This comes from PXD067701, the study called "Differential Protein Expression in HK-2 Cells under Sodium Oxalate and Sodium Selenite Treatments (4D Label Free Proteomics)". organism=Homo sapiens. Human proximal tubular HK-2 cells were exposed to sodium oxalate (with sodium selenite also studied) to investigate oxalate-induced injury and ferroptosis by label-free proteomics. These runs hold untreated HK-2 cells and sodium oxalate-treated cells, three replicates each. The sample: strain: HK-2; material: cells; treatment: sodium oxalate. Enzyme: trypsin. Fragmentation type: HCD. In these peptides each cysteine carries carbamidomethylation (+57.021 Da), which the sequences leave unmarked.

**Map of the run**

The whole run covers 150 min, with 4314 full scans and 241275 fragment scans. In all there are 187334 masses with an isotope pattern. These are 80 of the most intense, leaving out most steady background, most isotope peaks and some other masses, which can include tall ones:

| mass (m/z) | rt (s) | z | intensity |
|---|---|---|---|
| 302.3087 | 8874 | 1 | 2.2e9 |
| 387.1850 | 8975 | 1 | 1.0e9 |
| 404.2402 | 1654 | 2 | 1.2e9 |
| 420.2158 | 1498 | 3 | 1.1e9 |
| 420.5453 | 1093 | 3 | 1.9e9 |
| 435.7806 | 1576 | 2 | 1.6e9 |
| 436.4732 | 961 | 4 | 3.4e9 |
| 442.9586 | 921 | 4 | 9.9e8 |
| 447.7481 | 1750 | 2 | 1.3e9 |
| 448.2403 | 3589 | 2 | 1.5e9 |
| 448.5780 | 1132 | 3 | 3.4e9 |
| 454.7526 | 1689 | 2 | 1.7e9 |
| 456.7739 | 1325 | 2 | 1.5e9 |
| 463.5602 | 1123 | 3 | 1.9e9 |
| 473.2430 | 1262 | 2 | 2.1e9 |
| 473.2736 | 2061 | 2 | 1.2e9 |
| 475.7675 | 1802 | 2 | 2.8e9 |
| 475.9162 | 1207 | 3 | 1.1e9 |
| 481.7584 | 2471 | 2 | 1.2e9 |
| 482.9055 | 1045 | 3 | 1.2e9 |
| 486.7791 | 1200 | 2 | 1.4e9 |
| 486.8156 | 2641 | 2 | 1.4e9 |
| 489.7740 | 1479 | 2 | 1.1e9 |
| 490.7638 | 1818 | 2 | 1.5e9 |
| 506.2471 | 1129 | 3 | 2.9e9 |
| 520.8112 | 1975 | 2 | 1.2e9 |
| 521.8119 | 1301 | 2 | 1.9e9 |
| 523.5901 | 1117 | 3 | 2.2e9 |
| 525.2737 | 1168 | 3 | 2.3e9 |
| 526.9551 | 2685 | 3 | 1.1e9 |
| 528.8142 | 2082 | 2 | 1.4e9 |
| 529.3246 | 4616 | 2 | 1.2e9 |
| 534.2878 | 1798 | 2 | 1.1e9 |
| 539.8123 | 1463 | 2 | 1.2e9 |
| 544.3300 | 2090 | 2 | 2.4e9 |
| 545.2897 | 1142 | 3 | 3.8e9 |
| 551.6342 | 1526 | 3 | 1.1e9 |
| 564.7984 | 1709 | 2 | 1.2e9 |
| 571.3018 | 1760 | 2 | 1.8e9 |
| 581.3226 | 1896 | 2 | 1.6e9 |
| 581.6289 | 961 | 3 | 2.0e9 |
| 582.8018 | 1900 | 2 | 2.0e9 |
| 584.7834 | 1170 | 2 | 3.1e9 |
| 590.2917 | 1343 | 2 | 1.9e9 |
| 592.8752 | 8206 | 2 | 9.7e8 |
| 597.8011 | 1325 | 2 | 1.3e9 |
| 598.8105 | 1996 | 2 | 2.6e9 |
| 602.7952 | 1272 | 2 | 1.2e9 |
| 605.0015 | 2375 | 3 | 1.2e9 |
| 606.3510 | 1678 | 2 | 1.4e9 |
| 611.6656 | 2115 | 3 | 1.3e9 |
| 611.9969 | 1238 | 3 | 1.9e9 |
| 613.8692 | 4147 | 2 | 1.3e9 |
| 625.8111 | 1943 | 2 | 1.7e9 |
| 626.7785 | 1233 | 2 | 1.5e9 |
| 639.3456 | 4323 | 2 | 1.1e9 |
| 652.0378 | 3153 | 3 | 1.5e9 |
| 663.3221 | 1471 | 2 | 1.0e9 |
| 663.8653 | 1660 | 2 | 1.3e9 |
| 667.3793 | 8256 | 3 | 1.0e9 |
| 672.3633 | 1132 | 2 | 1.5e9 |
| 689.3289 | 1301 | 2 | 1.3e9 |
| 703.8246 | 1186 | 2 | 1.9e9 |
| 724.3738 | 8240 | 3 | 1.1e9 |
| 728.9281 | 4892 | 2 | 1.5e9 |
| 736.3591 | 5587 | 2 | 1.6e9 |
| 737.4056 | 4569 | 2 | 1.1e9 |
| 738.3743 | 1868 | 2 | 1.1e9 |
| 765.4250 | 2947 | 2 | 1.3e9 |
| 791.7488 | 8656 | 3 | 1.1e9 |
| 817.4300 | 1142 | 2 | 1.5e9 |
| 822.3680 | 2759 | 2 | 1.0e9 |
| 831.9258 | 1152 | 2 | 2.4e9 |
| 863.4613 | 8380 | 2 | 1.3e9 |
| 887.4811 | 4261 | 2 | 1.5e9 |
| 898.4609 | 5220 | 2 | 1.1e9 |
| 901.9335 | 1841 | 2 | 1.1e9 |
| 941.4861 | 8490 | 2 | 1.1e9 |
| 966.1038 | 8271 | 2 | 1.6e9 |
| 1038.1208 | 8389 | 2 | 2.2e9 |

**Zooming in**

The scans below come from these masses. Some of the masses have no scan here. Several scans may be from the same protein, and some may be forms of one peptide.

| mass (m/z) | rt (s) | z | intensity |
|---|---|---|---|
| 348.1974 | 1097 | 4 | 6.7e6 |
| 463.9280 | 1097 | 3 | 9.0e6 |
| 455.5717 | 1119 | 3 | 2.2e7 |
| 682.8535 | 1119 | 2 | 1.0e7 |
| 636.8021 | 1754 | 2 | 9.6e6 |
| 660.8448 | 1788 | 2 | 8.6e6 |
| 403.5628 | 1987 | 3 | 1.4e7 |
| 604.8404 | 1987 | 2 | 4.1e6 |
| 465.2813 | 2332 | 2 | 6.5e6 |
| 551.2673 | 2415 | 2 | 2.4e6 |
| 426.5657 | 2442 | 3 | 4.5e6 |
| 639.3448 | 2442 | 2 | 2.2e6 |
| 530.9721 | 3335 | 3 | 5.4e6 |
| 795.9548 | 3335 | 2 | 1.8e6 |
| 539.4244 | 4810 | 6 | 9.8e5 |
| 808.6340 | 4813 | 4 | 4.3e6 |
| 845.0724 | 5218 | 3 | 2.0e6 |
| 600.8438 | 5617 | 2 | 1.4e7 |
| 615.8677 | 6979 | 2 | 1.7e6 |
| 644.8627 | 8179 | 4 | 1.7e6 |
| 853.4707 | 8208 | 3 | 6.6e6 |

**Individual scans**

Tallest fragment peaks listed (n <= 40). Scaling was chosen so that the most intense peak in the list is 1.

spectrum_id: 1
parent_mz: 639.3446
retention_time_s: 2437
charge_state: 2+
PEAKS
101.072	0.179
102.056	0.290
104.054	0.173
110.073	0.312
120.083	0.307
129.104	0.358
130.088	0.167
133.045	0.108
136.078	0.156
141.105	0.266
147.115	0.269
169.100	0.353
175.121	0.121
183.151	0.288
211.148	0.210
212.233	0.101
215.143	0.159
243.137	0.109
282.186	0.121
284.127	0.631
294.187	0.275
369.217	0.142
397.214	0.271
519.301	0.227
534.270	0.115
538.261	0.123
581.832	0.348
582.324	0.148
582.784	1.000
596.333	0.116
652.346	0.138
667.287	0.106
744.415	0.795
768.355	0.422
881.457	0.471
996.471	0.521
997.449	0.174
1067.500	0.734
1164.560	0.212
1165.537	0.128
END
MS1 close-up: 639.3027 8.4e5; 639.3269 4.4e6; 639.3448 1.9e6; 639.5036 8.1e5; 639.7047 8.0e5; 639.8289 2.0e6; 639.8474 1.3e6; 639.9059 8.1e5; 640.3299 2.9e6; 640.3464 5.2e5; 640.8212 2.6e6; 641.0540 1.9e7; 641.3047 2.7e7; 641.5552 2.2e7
ID: DPALHPFEVPR
Confidence: 0.98
Close rivals: none in contention
Source protein: DDB1- and CUL4-associated factor 13 (DCAF13, Q9NV06)
Fragment ions: 175.121 is y1 +R, 744.415 is y6, 581.832 is y10^2, 284.127 is b3 +DPA, 397.214 is b4 +L, 534.270 is b5 +H, 369.217 is a4, 282.186 is internal-PAL, 102.056 is Imm-E, 110.073 is Imm-H, 120.083 is Imm-F

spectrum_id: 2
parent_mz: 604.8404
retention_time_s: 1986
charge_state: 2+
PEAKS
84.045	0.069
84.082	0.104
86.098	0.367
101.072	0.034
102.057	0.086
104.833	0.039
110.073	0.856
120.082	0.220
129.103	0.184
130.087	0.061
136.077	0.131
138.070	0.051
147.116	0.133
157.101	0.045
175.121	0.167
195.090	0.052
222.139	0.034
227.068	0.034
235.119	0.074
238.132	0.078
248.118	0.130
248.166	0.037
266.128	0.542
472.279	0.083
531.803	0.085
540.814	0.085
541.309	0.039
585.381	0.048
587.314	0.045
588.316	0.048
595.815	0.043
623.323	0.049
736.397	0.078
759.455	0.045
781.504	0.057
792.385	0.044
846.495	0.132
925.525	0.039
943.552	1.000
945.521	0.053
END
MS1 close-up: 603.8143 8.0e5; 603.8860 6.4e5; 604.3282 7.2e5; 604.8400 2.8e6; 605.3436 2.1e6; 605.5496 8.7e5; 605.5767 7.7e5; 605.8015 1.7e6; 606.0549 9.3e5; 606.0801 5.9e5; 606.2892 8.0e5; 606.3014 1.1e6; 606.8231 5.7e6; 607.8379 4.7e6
ID: AGHPSMNLLLR
Confidence: 0.75
Close rivals: none in contention
Source protein: Isocitrate dehydrogenase [NAD] subunit alpha, mitochondrial (IDH3A, P50213), if the peptide is right
Fragment ions: 175.121 is y1 +R, 759.455 is y6, 846.495 is y7 +S, 943.552 is y8 +P, 472.279 is y8^2, 540.814 is y9^2 +H, 266.128 is b3 +AGH, 531.803 is y9-H2O^2, 248.118 is b3-H2O, 101.072 is a2, 238.132 is a3, 195.090 is internal-GH, 235.119 is internal-HP, 86.098 is Imm-L/I, 110.073 is Imm-H

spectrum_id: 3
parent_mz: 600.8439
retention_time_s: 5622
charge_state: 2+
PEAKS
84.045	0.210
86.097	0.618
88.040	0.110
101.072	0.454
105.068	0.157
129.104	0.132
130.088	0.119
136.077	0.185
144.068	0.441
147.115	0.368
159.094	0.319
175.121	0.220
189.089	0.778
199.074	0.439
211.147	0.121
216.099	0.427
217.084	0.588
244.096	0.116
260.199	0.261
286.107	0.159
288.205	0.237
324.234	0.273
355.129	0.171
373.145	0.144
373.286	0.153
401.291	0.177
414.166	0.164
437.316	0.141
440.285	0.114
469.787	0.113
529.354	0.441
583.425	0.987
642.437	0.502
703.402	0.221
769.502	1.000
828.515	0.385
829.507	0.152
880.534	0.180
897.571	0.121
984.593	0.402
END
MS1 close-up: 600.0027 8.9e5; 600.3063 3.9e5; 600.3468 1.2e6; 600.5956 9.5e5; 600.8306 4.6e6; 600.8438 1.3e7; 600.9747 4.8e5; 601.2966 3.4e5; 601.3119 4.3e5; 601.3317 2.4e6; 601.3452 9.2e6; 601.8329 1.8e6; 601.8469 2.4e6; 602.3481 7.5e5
ID: DTSQWPLLLK
Confidence: 0.99
Close rivals: none in contention
Source protein: H/ACA ribonucleoprotein complex subunit DKC1 (DKC1, O60832)
Fragment ions: 147.115 is y1 +K, 260.199 is y2 +L, 373.286 is y3 +L, 583.425 is y5 +PL, 769.502 is y6 +W, 897.571 is y7 +Q, 984.593 is y8 +S, 217.084 is b2 +DT, 129.104 is y1-H2O, 130.088 is y1-NH3, 880.534 is y7-NH3, 199.074 is b2-H2O, 286.107 is b3-H2O, 414.166 is b4-H2O, 88.040 is a1, 189.089 is a2, 211.147 is internal-PL, 216.099 is internal-SQ, 324.234 is internal-PLL, 437.316 is internal-PLLL, 84.045 is Imm-Q-NH3, 86.097 is Imm-L/I, 101.072 is Imm-Q, 159.094 is Imm-W

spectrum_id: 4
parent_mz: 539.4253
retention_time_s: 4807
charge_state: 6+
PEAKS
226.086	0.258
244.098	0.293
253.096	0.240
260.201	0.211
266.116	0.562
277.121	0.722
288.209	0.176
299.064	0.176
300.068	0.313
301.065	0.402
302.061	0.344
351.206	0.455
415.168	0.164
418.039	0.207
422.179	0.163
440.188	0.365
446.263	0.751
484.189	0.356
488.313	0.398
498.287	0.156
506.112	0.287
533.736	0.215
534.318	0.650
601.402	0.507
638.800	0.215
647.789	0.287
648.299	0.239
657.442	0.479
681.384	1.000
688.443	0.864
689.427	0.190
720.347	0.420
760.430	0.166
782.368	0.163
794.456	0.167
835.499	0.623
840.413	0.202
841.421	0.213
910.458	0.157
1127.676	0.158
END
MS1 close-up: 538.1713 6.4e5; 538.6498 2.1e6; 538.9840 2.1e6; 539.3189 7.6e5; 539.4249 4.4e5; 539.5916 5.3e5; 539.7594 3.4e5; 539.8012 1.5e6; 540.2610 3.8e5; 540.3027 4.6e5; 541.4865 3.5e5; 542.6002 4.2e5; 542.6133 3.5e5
ID: DHMVTMHDVLDAQWLYDNHKDESYLR
Confidence: 0.90
Close rivals: none in contention
Source protein: H/ACA ribonucleoprotein complex subunit DKC1 (DKC1, O60832)
Fragment ions: 288.209 is y2 +LR, 782.368 is y6, 910.458 is y7 +K, 638.800 is y10^2 +DNH, 720.347 is y11^2 +Y, 253.096 is b2 +DH, 484.189 is b8^2, 533.736 is b9^2 +V, 647.789 is b11^2 +LD

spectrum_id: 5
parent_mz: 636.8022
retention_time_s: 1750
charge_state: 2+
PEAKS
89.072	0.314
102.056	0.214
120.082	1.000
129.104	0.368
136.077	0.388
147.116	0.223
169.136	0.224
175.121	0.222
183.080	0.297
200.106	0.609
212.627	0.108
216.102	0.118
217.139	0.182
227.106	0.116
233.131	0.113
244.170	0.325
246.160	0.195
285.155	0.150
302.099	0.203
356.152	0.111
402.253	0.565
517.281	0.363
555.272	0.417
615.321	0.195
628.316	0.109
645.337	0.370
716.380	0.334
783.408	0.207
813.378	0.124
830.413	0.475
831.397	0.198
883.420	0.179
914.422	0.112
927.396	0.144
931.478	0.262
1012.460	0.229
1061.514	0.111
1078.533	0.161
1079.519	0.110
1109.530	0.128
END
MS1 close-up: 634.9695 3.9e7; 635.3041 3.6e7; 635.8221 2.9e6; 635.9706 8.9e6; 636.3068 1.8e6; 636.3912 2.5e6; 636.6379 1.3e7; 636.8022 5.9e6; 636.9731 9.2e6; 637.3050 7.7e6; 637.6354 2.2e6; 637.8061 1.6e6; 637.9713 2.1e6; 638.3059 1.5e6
ID: YPEEYEFAPK
Confidence: 0.75
Close rivals: none in contention
Source protein: Oligoribonuclease, mitochondrial (REXO2, Q9Y3B8), if the peptide is right
Fragment ions: 244.170 is y2 +PK, 883.420 is y7, 1012.460 is y8 +E, 1109.530 is y9 +P, 233.131 is a2, 102.056 is Imm-E, 120.082 is Imm-F, 136.077 is Imm-Y

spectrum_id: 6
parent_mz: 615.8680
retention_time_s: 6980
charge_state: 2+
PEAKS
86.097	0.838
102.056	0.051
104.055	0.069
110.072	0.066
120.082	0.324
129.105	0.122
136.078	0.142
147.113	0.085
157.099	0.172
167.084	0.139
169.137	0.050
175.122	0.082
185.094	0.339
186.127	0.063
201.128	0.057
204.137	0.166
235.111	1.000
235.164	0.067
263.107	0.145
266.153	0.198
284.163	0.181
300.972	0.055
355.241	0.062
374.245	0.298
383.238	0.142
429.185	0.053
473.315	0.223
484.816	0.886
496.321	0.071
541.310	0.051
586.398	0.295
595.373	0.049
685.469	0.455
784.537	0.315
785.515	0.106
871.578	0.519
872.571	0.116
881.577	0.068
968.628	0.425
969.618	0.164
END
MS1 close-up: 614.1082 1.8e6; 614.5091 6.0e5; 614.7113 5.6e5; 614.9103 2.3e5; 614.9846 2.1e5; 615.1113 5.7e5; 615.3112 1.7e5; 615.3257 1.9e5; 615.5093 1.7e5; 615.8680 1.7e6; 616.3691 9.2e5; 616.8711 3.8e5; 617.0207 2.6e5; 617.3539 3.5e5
ID: DFPSVVLVGLGK
Confidence: 0.99
Close rivals: none in contention
Source protein: Cytosol aminopeptidase (LAP3, P28838)
Fragment ions: 147.113 is y1 +K, 204.137 is y2 +G, 374.245 is y4 +GL, 473.315 is y5 +V, 586.398 is y6 +L, 685.469 is y7 +V, 784.537 is y8 +V, 871.578 is y9 +S, 968.628 is y10 +P, 484.816 is y10^2, 263.107 is b2 +DF, 129.105 is y1-H2O, 186.127 is y2-H2O, 429.185 is b4-H2O, 235.111 is a2, 157.099 is internal-VG, 167.084 is internal-PS-H2O, 185.094 is internal-PS, 266.153 is internal-PSV-H2O, 284.163 is internal-PSV, 496.321 is internal-PSVVL, 86.097 is Imm-L/I, 120.082 is Imm-F

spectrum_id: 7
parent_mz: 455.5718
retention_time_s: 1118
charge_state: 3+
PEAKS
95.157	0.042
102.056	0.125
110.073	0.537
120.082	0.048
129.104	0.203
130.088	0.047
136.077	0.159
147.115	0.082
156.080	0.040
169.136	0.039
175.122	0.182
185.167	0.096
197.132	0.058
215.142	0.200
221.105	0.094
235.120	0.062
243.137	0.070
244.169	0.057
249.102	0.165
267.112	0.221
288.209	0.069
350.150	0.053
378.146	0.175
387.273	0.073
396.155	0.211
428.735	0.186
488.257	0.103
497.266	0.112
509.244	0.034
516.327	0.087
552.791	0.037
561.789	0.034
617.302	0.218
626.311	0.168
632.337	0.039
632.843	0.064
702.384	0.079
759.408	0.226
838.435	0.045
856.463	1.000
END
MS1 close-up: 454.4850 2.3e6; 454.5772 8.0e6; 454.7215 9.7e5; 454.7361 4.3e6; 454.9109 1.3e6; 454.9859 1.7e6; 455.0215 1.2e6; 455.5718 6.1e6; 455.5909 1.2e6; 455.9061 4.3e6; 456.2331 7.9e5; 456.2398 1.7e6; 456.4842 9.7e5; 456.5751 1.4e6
ID: LEEHPGGEEVLR
Confidence: 0.99
Close rivals: none in contention
Source protein: Cytochrome b5 (CYB5A, P00167)
Fragment ions: 175.122 is y1 +R, 288.209 is y2 +L, 387.273 is y3 +V, 702.384 is y6 +GEE, 759.408 is y7 +G, 856.463 is y8 +P, 428.735 is y8^2, 497.266 is y9^2 +H, 561.789 is y10^2 +E, 626.311 is y11^2 +E, 243.137 is b2 +LE, 509.244 is b4 +EH, 488.257 is y9-H2O^2, 617.302 is y11-H2O^2, 215.142 is a2, 235.120 is internal-HP, 249.102 is internal-EH-H2O, 267.112 is internal-EH, 378.146 is internal-EEH-H2O, 396.155 is internal-EEH, 102.056 is Imm-E, 110.073 is Imm-H

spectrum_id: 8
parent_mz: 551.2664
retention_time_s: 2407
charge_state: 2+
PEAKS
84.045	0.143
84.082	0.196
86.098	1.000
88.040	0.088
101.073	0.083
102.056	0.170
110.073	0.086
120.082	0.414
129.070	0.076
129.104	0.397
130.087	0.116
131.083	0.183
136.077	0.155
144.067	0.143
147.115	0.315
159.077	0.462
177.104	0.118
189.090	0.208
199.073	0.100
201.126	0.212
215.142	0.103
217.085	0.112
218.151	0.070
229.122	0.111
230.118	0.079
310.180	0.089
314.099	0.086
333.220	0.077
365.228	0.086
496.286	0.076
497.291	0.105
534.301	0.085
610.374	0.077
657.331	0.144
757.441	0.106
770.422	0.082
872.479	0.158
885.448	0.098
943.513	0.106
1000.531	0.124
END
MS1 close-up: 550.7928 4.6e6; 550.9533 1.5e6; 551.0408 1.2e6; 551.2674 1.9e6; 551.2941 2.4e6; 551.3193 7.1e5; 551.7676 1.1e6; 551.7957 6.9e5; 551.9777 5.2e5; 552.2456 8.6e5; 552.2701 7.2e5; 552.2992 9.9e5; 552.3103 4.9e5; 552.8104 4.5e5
ID: DTDLYEFAK
Confidence: 0.99
Close rivals: none in contention
Source protein: Peptidylprolyl isomerase domain and WD repeat-containing protein 1 (PPWD1, Q96BP3)
Fragment ions: 147.115 is y1 +K, 218.151 is y2 +A, 365.228 is y3 +F, 657.331 is y5 +YE, 770.422 is y6 +L, 885.448 is y7 +D, 217.085 is b2 +DT, 129.104 is y1-H2O, 130.087 is y1-NH3, 201.126 is y2-NH3, 199.073 is b2-H2O, 314.099 is b3-H2O, 88.040 is a1, 189.090 is a2, 229.122 is internal-DL, 84.045 is Imm-E-H2O, 84.082 is Imm-K-NH3, 86.098 is Imm-L/I, 102.056 is Imm-E, 120.082 is Imm-F, 136.077 is Imm-Y

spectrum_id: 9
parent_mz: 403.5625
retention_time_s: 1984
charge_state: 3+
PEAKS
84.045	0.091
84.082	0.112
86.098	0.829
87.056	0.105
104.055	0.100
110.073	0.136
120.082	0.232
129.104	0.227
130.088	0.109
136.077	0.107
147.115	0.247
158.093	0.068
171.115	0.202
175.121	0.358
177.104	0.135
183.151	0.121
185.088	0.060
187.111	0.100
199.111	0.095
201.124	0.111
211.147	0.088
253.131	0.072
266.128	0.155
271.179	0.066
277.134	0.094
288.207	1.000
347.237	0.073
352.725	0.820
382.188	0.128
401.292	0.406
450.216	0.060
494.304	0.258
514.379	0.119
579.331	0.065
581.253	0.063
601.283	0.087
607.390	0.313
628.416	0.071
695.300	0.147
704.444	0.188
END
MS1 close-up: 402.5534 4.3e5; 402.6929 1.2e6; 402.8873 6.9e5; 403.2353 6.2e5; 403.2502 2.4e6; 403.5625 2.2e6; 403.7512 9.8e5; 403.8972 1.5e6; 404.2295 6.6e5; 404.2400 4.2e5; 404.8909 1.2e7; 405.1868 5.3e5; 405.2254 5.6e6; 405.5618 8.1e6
ID: AGHPSMNLLLR
Confidence: 0.99
Close rivals: none in contention
Source protein: Isocitrate dehydrogenase [NAD] subunit alpha, mitochondrial (IDH3A, P50213)
Fragment ions: 175.121 is y1 +R, 288.207 is y2 +L, 401.292 is y3 +L, 514.379 is y4 +L, 628.416 is y5 +N, 266.128 is b3 +AGH, 450.216 is b5 +PS, 581.253 is b6 +M, 695.300 is b7 +N, 158.093 is y1-NH3, 271.179 is y2-NH3, 86.098 is Imm-L/I, 87.056 is Imm-N, 104.055 is Imm-M, 110.073 is Imm-H

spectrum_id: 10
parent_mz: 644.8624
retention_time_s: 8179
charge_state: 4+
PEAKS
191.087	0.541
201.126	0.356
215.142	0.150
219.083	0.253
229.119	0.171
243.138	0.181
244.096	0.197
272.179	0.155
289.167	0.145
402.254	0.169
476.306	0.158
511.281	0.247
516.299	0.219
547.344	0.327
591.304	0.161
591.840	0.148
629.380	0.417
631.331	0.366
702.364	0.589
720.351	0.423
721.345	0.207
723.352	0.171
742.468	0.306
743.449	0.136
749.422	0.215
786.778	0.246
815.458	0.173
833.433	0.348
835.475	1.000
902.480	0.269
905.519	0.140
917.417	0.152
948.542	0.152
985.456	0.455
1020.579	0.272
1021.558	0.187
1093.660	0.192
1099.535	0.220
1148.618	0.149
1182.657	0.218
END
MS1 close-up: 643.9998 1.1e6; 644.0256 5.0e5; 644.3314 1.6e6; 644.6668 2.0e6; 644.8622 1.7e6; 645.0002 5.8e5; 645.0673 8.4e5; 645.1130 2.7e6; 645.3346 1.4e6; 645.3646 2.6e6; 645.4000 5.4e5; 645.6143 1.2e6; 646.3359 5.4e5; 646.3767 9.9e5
ID: SMLDIVEHDLLKPHLPSVTYLR
Confidence: 0.60
Close rivals: none in contention
Source protein: TATA-binding protein-associated factor 172 (BTAF1, O14981), if the peptide is right
Fragment ions: 835.475 is y7, 948.542 is y8 +L, 1182.657 is y10 +PH, 591.840 is y10^2, 786.778 is y20^3, 219.083 is b2 +SM, 191.087 is a2

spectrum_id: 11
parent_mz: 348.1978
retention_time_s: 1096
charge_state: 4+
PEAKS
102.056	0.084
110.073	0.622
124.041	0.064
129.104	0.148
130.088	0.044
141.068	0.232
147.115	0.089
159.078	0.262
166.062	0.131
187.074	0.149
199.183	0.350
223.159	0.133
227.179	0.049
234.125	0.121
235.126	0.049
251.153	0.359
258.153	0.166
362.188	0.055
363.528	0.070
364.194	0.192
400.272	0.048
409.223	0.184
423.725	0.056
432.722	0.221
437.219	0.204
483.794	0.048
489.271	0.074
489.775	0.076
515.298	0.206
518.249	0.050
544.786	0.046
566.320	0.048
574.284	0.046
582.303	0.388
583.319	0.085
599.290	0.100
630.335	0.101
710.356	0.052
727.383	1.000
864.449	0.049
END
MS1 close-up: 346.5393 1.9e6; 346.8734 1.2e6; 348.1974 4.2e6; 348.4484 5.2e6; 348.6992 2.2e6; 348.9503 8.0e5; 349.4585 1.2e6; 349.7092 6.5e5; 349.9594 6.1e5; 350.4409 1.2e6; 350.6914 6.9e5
ID: IIGELHPDDRPK
Confidence: 0.99
Close rivals: none in contention
Source protein: Cytochrome b5 (CYB5A, P00167)
Fragment ions: 147.115 is y1 +K, 400.272 is y3 +RP, 515.298 is y4 +D, 258.153 is y4^2, 727.383 is y6 +PD, 364.194 is y6^2, 864.449 is y7 +H, 432.722 is y7^2, 489.271 is y8^2 +L, 582.303 is y10^2 +GE, 227.179 is b2 +II, 129.104 is y1-H2O, 130.088 is y1-NH3, 710.356 is y6-NH3, 423.725 is y7-H2O^2, 544.786 is y9-H2O^2, 630.335 is y11-NH3^2, 199.183 is a2, 159.078 is internal-GE-CO, 187.074 is internal-GE, 223.159 is internal-LH-CO, 251.153 is internal-LH, 437.219 is internal-GELH, 102.056 is Imm-E, 110.073 is Imm-H, 489.775 is y8^2+i

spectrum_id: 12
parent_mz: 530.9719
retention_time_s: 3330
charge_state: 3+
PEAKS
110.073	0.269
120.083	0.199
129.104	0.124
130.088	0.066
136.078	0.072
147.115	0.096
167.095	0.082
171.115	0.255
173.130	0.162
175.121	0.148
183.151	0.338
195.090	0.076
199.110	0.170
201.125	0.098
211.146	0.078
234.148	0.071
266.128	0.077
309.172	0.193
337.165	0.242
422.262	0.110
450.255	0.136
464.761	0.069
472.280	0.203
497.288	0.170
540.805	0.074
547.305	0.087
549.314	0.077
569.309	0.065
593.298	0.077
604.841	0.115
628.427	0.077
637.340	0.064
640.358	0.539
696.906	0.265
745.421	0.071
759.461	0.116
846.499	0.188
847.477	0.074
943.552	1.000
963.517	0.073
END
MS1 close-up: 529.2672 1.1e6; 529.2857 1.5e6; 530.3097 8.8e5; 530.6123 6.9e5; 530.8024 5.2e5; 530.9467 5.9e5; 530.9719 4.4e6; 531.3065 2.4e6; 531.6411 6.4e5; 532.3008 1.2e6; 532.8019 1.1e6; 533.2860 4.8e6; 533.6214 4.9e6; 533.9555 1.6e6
ID: TPIAAGHPSMNLLLR
Confidence: 0.99
Close rivals: none in contention
Source protein: Isocitrate dehydrogenase [NAD] subunit alpha, mitochondrial (IDH3A, P50213)
Fragment ions: 175.121 is y1 +R, 628.427 is y5, 759.461 is y6 +M, 846.499 is y7 +S, 943.552 is y8 +P, 472.280 is y8^2, 540.805 is y9^2 +H, 604.841 is y11^2 +AG, 640.358 is y12^2 +A, 696.906 is y13^2 +I, 745.421 is y14^2 +P, 497.288 is y14^3, 199.110 is b2 +TP, 171.115 is a2, 167.095 is internal-GH-CO, 183.151 is internal-PI-CO, 195.090 is internal-GH, 211.146 is internal-PI, 266.128 is internal-AGH, 337.165 is internal-AAGH, 547.305 is internal-PIAAGH, 110.073 is Imm-H

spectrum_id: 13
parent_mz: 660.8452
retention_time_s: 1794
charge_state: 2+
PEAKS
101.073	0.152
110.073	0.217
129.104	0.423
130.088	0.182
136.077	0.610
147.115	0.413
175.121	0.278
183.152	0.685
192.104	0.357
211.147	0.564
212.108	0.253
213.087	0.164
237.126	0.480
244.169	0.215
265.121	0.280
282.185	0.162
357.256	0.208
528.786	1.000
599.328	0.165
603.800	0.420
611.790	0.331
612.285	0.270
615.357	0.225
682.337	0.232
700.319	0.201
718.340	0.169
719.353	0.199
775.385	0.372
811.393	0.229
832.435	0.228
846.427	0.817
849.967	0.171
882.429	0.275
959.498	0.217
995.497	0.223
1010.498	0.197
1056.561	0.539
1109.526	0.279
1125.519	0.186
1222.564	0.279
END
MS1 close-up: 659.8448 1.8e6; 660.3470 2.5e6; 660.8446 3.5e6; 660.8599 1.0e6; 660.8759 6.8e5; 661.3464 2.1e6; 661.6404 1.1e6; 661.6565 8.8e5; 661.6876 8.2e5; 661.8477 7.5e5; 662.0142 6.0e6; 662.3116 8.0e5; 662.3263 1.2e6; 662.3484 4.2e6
ID: YTPLACGSNPLK
Confidence: 0.99
Close rivals: none in contention
Source protein: H/ACA ribonucleoprotein complex subunit DKC1 (DKC1, O60832)
Fragment ions: 147.115 is y1 +K, 357.256 is y3 +PL, 615.357 is y6 +GSN, 775.385 is y7 +C, 846.427 is y8 +A, 959.498 is y9 +L, 1056.561 is y10 +P, 528.786 is y10^2, 265.121 is b2 +YT, 129.104 is y1-H2O, 130.088 is y1-NH3, 237.126 is a2, 183.152 is internal-PL-CO, 211.147 is internal-PL, 212.108 is internal-NP, 282.185 is internal-PLA, 136.077 is Imm-Y

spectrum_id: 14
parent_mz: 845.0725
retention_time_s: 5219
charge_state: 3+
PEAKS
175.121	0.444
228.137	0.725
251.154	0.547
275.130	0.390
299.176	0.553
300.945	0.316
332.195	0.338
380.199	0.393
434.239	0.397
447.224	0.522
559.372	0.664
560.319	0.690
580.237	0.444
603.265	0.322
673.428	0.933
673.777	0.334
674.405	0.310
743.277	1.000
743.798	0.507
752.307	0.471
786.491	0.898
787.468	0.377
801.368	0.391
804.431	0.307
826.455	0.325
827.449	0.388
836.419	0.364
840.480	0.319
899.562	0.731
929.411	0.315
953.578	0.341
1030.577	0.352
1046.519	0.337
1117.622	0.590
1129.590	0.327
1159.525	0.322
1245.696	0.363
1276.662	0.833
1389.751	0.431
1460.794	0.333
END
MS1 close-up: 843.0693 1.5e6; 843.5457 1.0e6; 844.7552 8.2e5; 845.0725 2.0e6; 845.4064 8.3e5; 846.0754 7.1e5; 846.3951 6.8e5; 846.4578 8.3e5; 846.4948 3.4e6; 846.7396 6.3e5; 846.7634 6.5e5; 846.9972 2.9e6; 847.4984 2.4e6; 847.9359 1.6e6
ID: HHYESFQDDEGASMLILLDNAK
Confidence: 0.90
Close rivals: none in contention
Source protein: Glycosaminoglycan xylosylkinase (FAM20B, O75063)
Fragment ions: 332.195 is y3 +NAK, 447.224 is y4 +D, 560.319 is y5 +L, 786.491 is y7 +IL, 899.562 is y8 +L, 1030.577 is y9 +M, 1117.622 is y10 +S, 1245.696 is y12 +GA, 275.130 is b2 +HH, 929.411 is b7, 580.237 is b9^2 +DD, 752.307 is b13^2, 743.277 is b13-H2O^2, 743.798 is b13-NH3^2

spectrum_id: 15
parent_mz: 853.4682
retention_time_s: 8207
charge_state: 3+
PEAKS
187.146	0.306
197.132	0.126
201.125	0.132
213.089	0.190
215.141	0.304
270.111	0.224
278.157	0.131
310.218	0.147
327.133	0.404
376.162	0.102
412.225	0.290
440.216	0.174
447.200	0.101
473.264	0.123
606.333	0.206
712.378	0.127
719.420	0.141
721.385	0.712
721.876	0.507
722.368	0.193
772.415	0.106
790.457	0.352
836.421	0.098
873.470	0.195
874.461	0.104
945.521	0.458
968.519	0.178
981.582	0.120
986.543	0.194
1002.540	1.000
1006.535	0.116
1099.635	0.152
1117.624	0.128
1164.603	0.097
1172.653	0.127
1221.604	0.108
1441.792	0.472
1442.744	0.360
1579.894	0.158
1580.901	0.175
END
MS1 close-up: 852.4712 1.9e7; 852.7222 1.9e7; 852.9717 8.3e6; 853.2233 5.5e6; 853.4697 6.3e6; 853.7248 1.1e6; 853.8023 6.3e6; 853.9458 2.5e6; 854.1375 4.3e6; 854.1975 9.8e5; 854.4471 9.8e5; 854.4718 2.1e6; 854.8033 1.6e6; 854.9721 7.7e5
ID: FTGGVQTVTLIPGDGIGPEISAAVMK
Confidence: 0.90
Close rivals: none in contention
Source protein: Isocitrate dehydrogenase [NAD] subunit alpha, mitochondrial (IDH3A, P50213)
Fragment ions: 278.157 is y2 +MK, 606.333 is y6, 719.420 is y7 +I, 945.521 is y9 +PE, 473.264 is y9^2, 1002.540 is y10 +G, 1172.653 is y12 +GI, 721.385 is y15^2 +PGD, 1117.624 is b11, 712.378 is y15-H2O^2, 772.415 is b8-H2O, 873.470 is b9-H2O, 986.543 is b10-H2O, 1099.635 is b11-H2O, 270.111 is internal-PGD, 327.133 is internal-PGDG

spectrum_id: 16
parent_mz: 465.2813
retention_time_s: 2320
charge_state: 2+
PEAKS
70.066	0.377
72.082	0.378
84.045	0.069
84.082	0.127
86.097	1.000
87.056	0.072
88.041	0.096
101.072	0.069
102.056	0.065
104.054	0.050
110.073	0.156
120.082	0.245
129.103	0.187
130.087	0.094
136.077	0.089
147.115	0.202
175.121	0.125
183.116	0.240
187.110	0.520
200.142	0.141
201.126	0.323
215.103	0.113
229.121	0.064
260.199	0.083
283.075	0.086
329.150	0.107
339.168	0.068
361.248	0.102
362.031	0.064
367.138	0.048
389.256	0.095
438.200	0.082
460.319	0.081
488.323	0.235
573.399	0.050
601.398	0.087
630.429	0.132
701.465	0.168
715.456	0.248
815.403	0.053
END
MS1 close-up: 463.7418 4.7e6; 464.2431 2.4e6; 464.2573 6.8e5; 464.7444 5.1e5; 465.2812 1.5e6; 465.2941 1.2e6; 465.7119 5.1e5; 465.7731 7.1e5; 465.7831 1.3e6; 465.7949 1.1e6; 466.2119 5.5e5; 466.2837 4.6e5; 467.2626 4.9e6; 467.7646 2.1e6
ID: DVNIVTIR
Confidence: 0.98
Close rivals: none in contention
Source protein: Isocitrate dehydrogenase [NAD] subunit alpha, mitochondrial (IDH3A, P50213)
Fragment ions: 175.121 is y1 +R, 389.256 is y3 +TI, 488.323 is y4 +V, 601.398 is y5 +I, 715.456 is y6 +N, 215.103 is b2 +DV, 329.150 is b3 +N, 88.041 is a1, 187.110 is a2, 183.116 is internal-VT-H2O, 201.126 is internal-VT, 72.082 is Imm-V, 86.097 is Imm-L/I, 87.056 is Imm-N

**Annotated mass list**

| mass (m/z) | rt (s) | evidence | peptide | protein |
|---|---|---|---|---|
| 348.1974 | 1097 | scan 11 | IIGELHPDDRPK | CYB5A |
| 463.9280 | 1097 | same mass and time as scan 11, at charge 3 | IIGELHPDDRPK | CYB5A |
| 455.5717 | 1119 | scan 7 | LEEHPGGEEVLR | CYB5A |
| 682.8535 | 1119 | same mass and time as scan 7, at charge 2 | LEEHPGGEEVLR | CYB5A |
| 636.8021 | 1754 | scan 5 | YPEEYEFAPK (uncertain) | REXO2, if the peptide is right |
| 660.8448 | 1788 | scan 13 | YTPLACGSNPLK | DKC1 |
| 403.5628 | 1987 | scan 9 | AGHPSMNLLLR | IDH3A |
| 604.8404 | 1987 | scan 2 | AGHPSMNLLLR (uncertain) | IDH3A, if the peptide is right |
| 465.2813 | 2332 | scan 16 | DVNIVTIR | IDH3A |
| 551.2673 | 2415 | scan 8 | DTDLYEFAK | PPWD1 |
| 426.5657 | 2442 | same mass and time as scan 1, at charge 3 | DPALHPFEVPR | DCAF13 |
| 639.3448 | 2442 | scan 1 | DPALHPFEVPR | DCAF13 |
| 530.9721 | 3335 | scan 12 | TPIAAGHPSMNLLLR | IDH3A |
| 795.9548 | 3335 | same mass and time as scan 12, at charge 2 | TPIAAGHPSMNLLLR | IDH3A |
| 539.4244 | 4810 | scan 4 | DHMVTMHDVLDAQWLYDNHKDESYLR | DKC1 |
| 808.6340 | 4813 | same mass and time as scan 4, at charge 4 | DHMVTMHDVLDAQWLYDNHKDESYLR | DKC1 |
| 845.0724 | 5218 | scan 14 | HHYESFQDDEGASMLILLDNAK | FAM20B |
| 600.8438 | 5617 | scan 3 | DTSQWPLLLK | DKC1 |
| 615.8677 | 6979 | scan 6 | DFPSVVLVGLGK | LAP3 |
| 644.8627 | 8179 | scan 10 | SMLDIVEHDLLKPHLPSVTYLR (uncertain) | BTAF1, if the peptide is right |
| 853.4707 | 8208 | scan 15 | FTGGVQTVTLIPGDGIGPEISAAVMK | IDH3A |

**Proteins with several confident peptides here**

- Scans 3, 4 and 13: 3 peptides of H/ACA ribonucleoprotein complex subunit DKC1 (DKC1, O60832). These scans cover residues 48-57, 69-80 and 258-283 of its 514 residues.
- Scans 7 and 11: 2 peptides of Cytochrome b5 (CYB5A, P00167). These scans cover residues 41-52 and 80-91 of its 134 residues.
- Scans 9, 12, 15 and 16: 4 peptides of Isocitrate dehydrogenase [NAD] subunit alpha, mitochondrial (IDH3A, P50213). These scans cover residues 27-52, 101-115 and 139-146 of its 366 residues. Scan 2 may belong here too.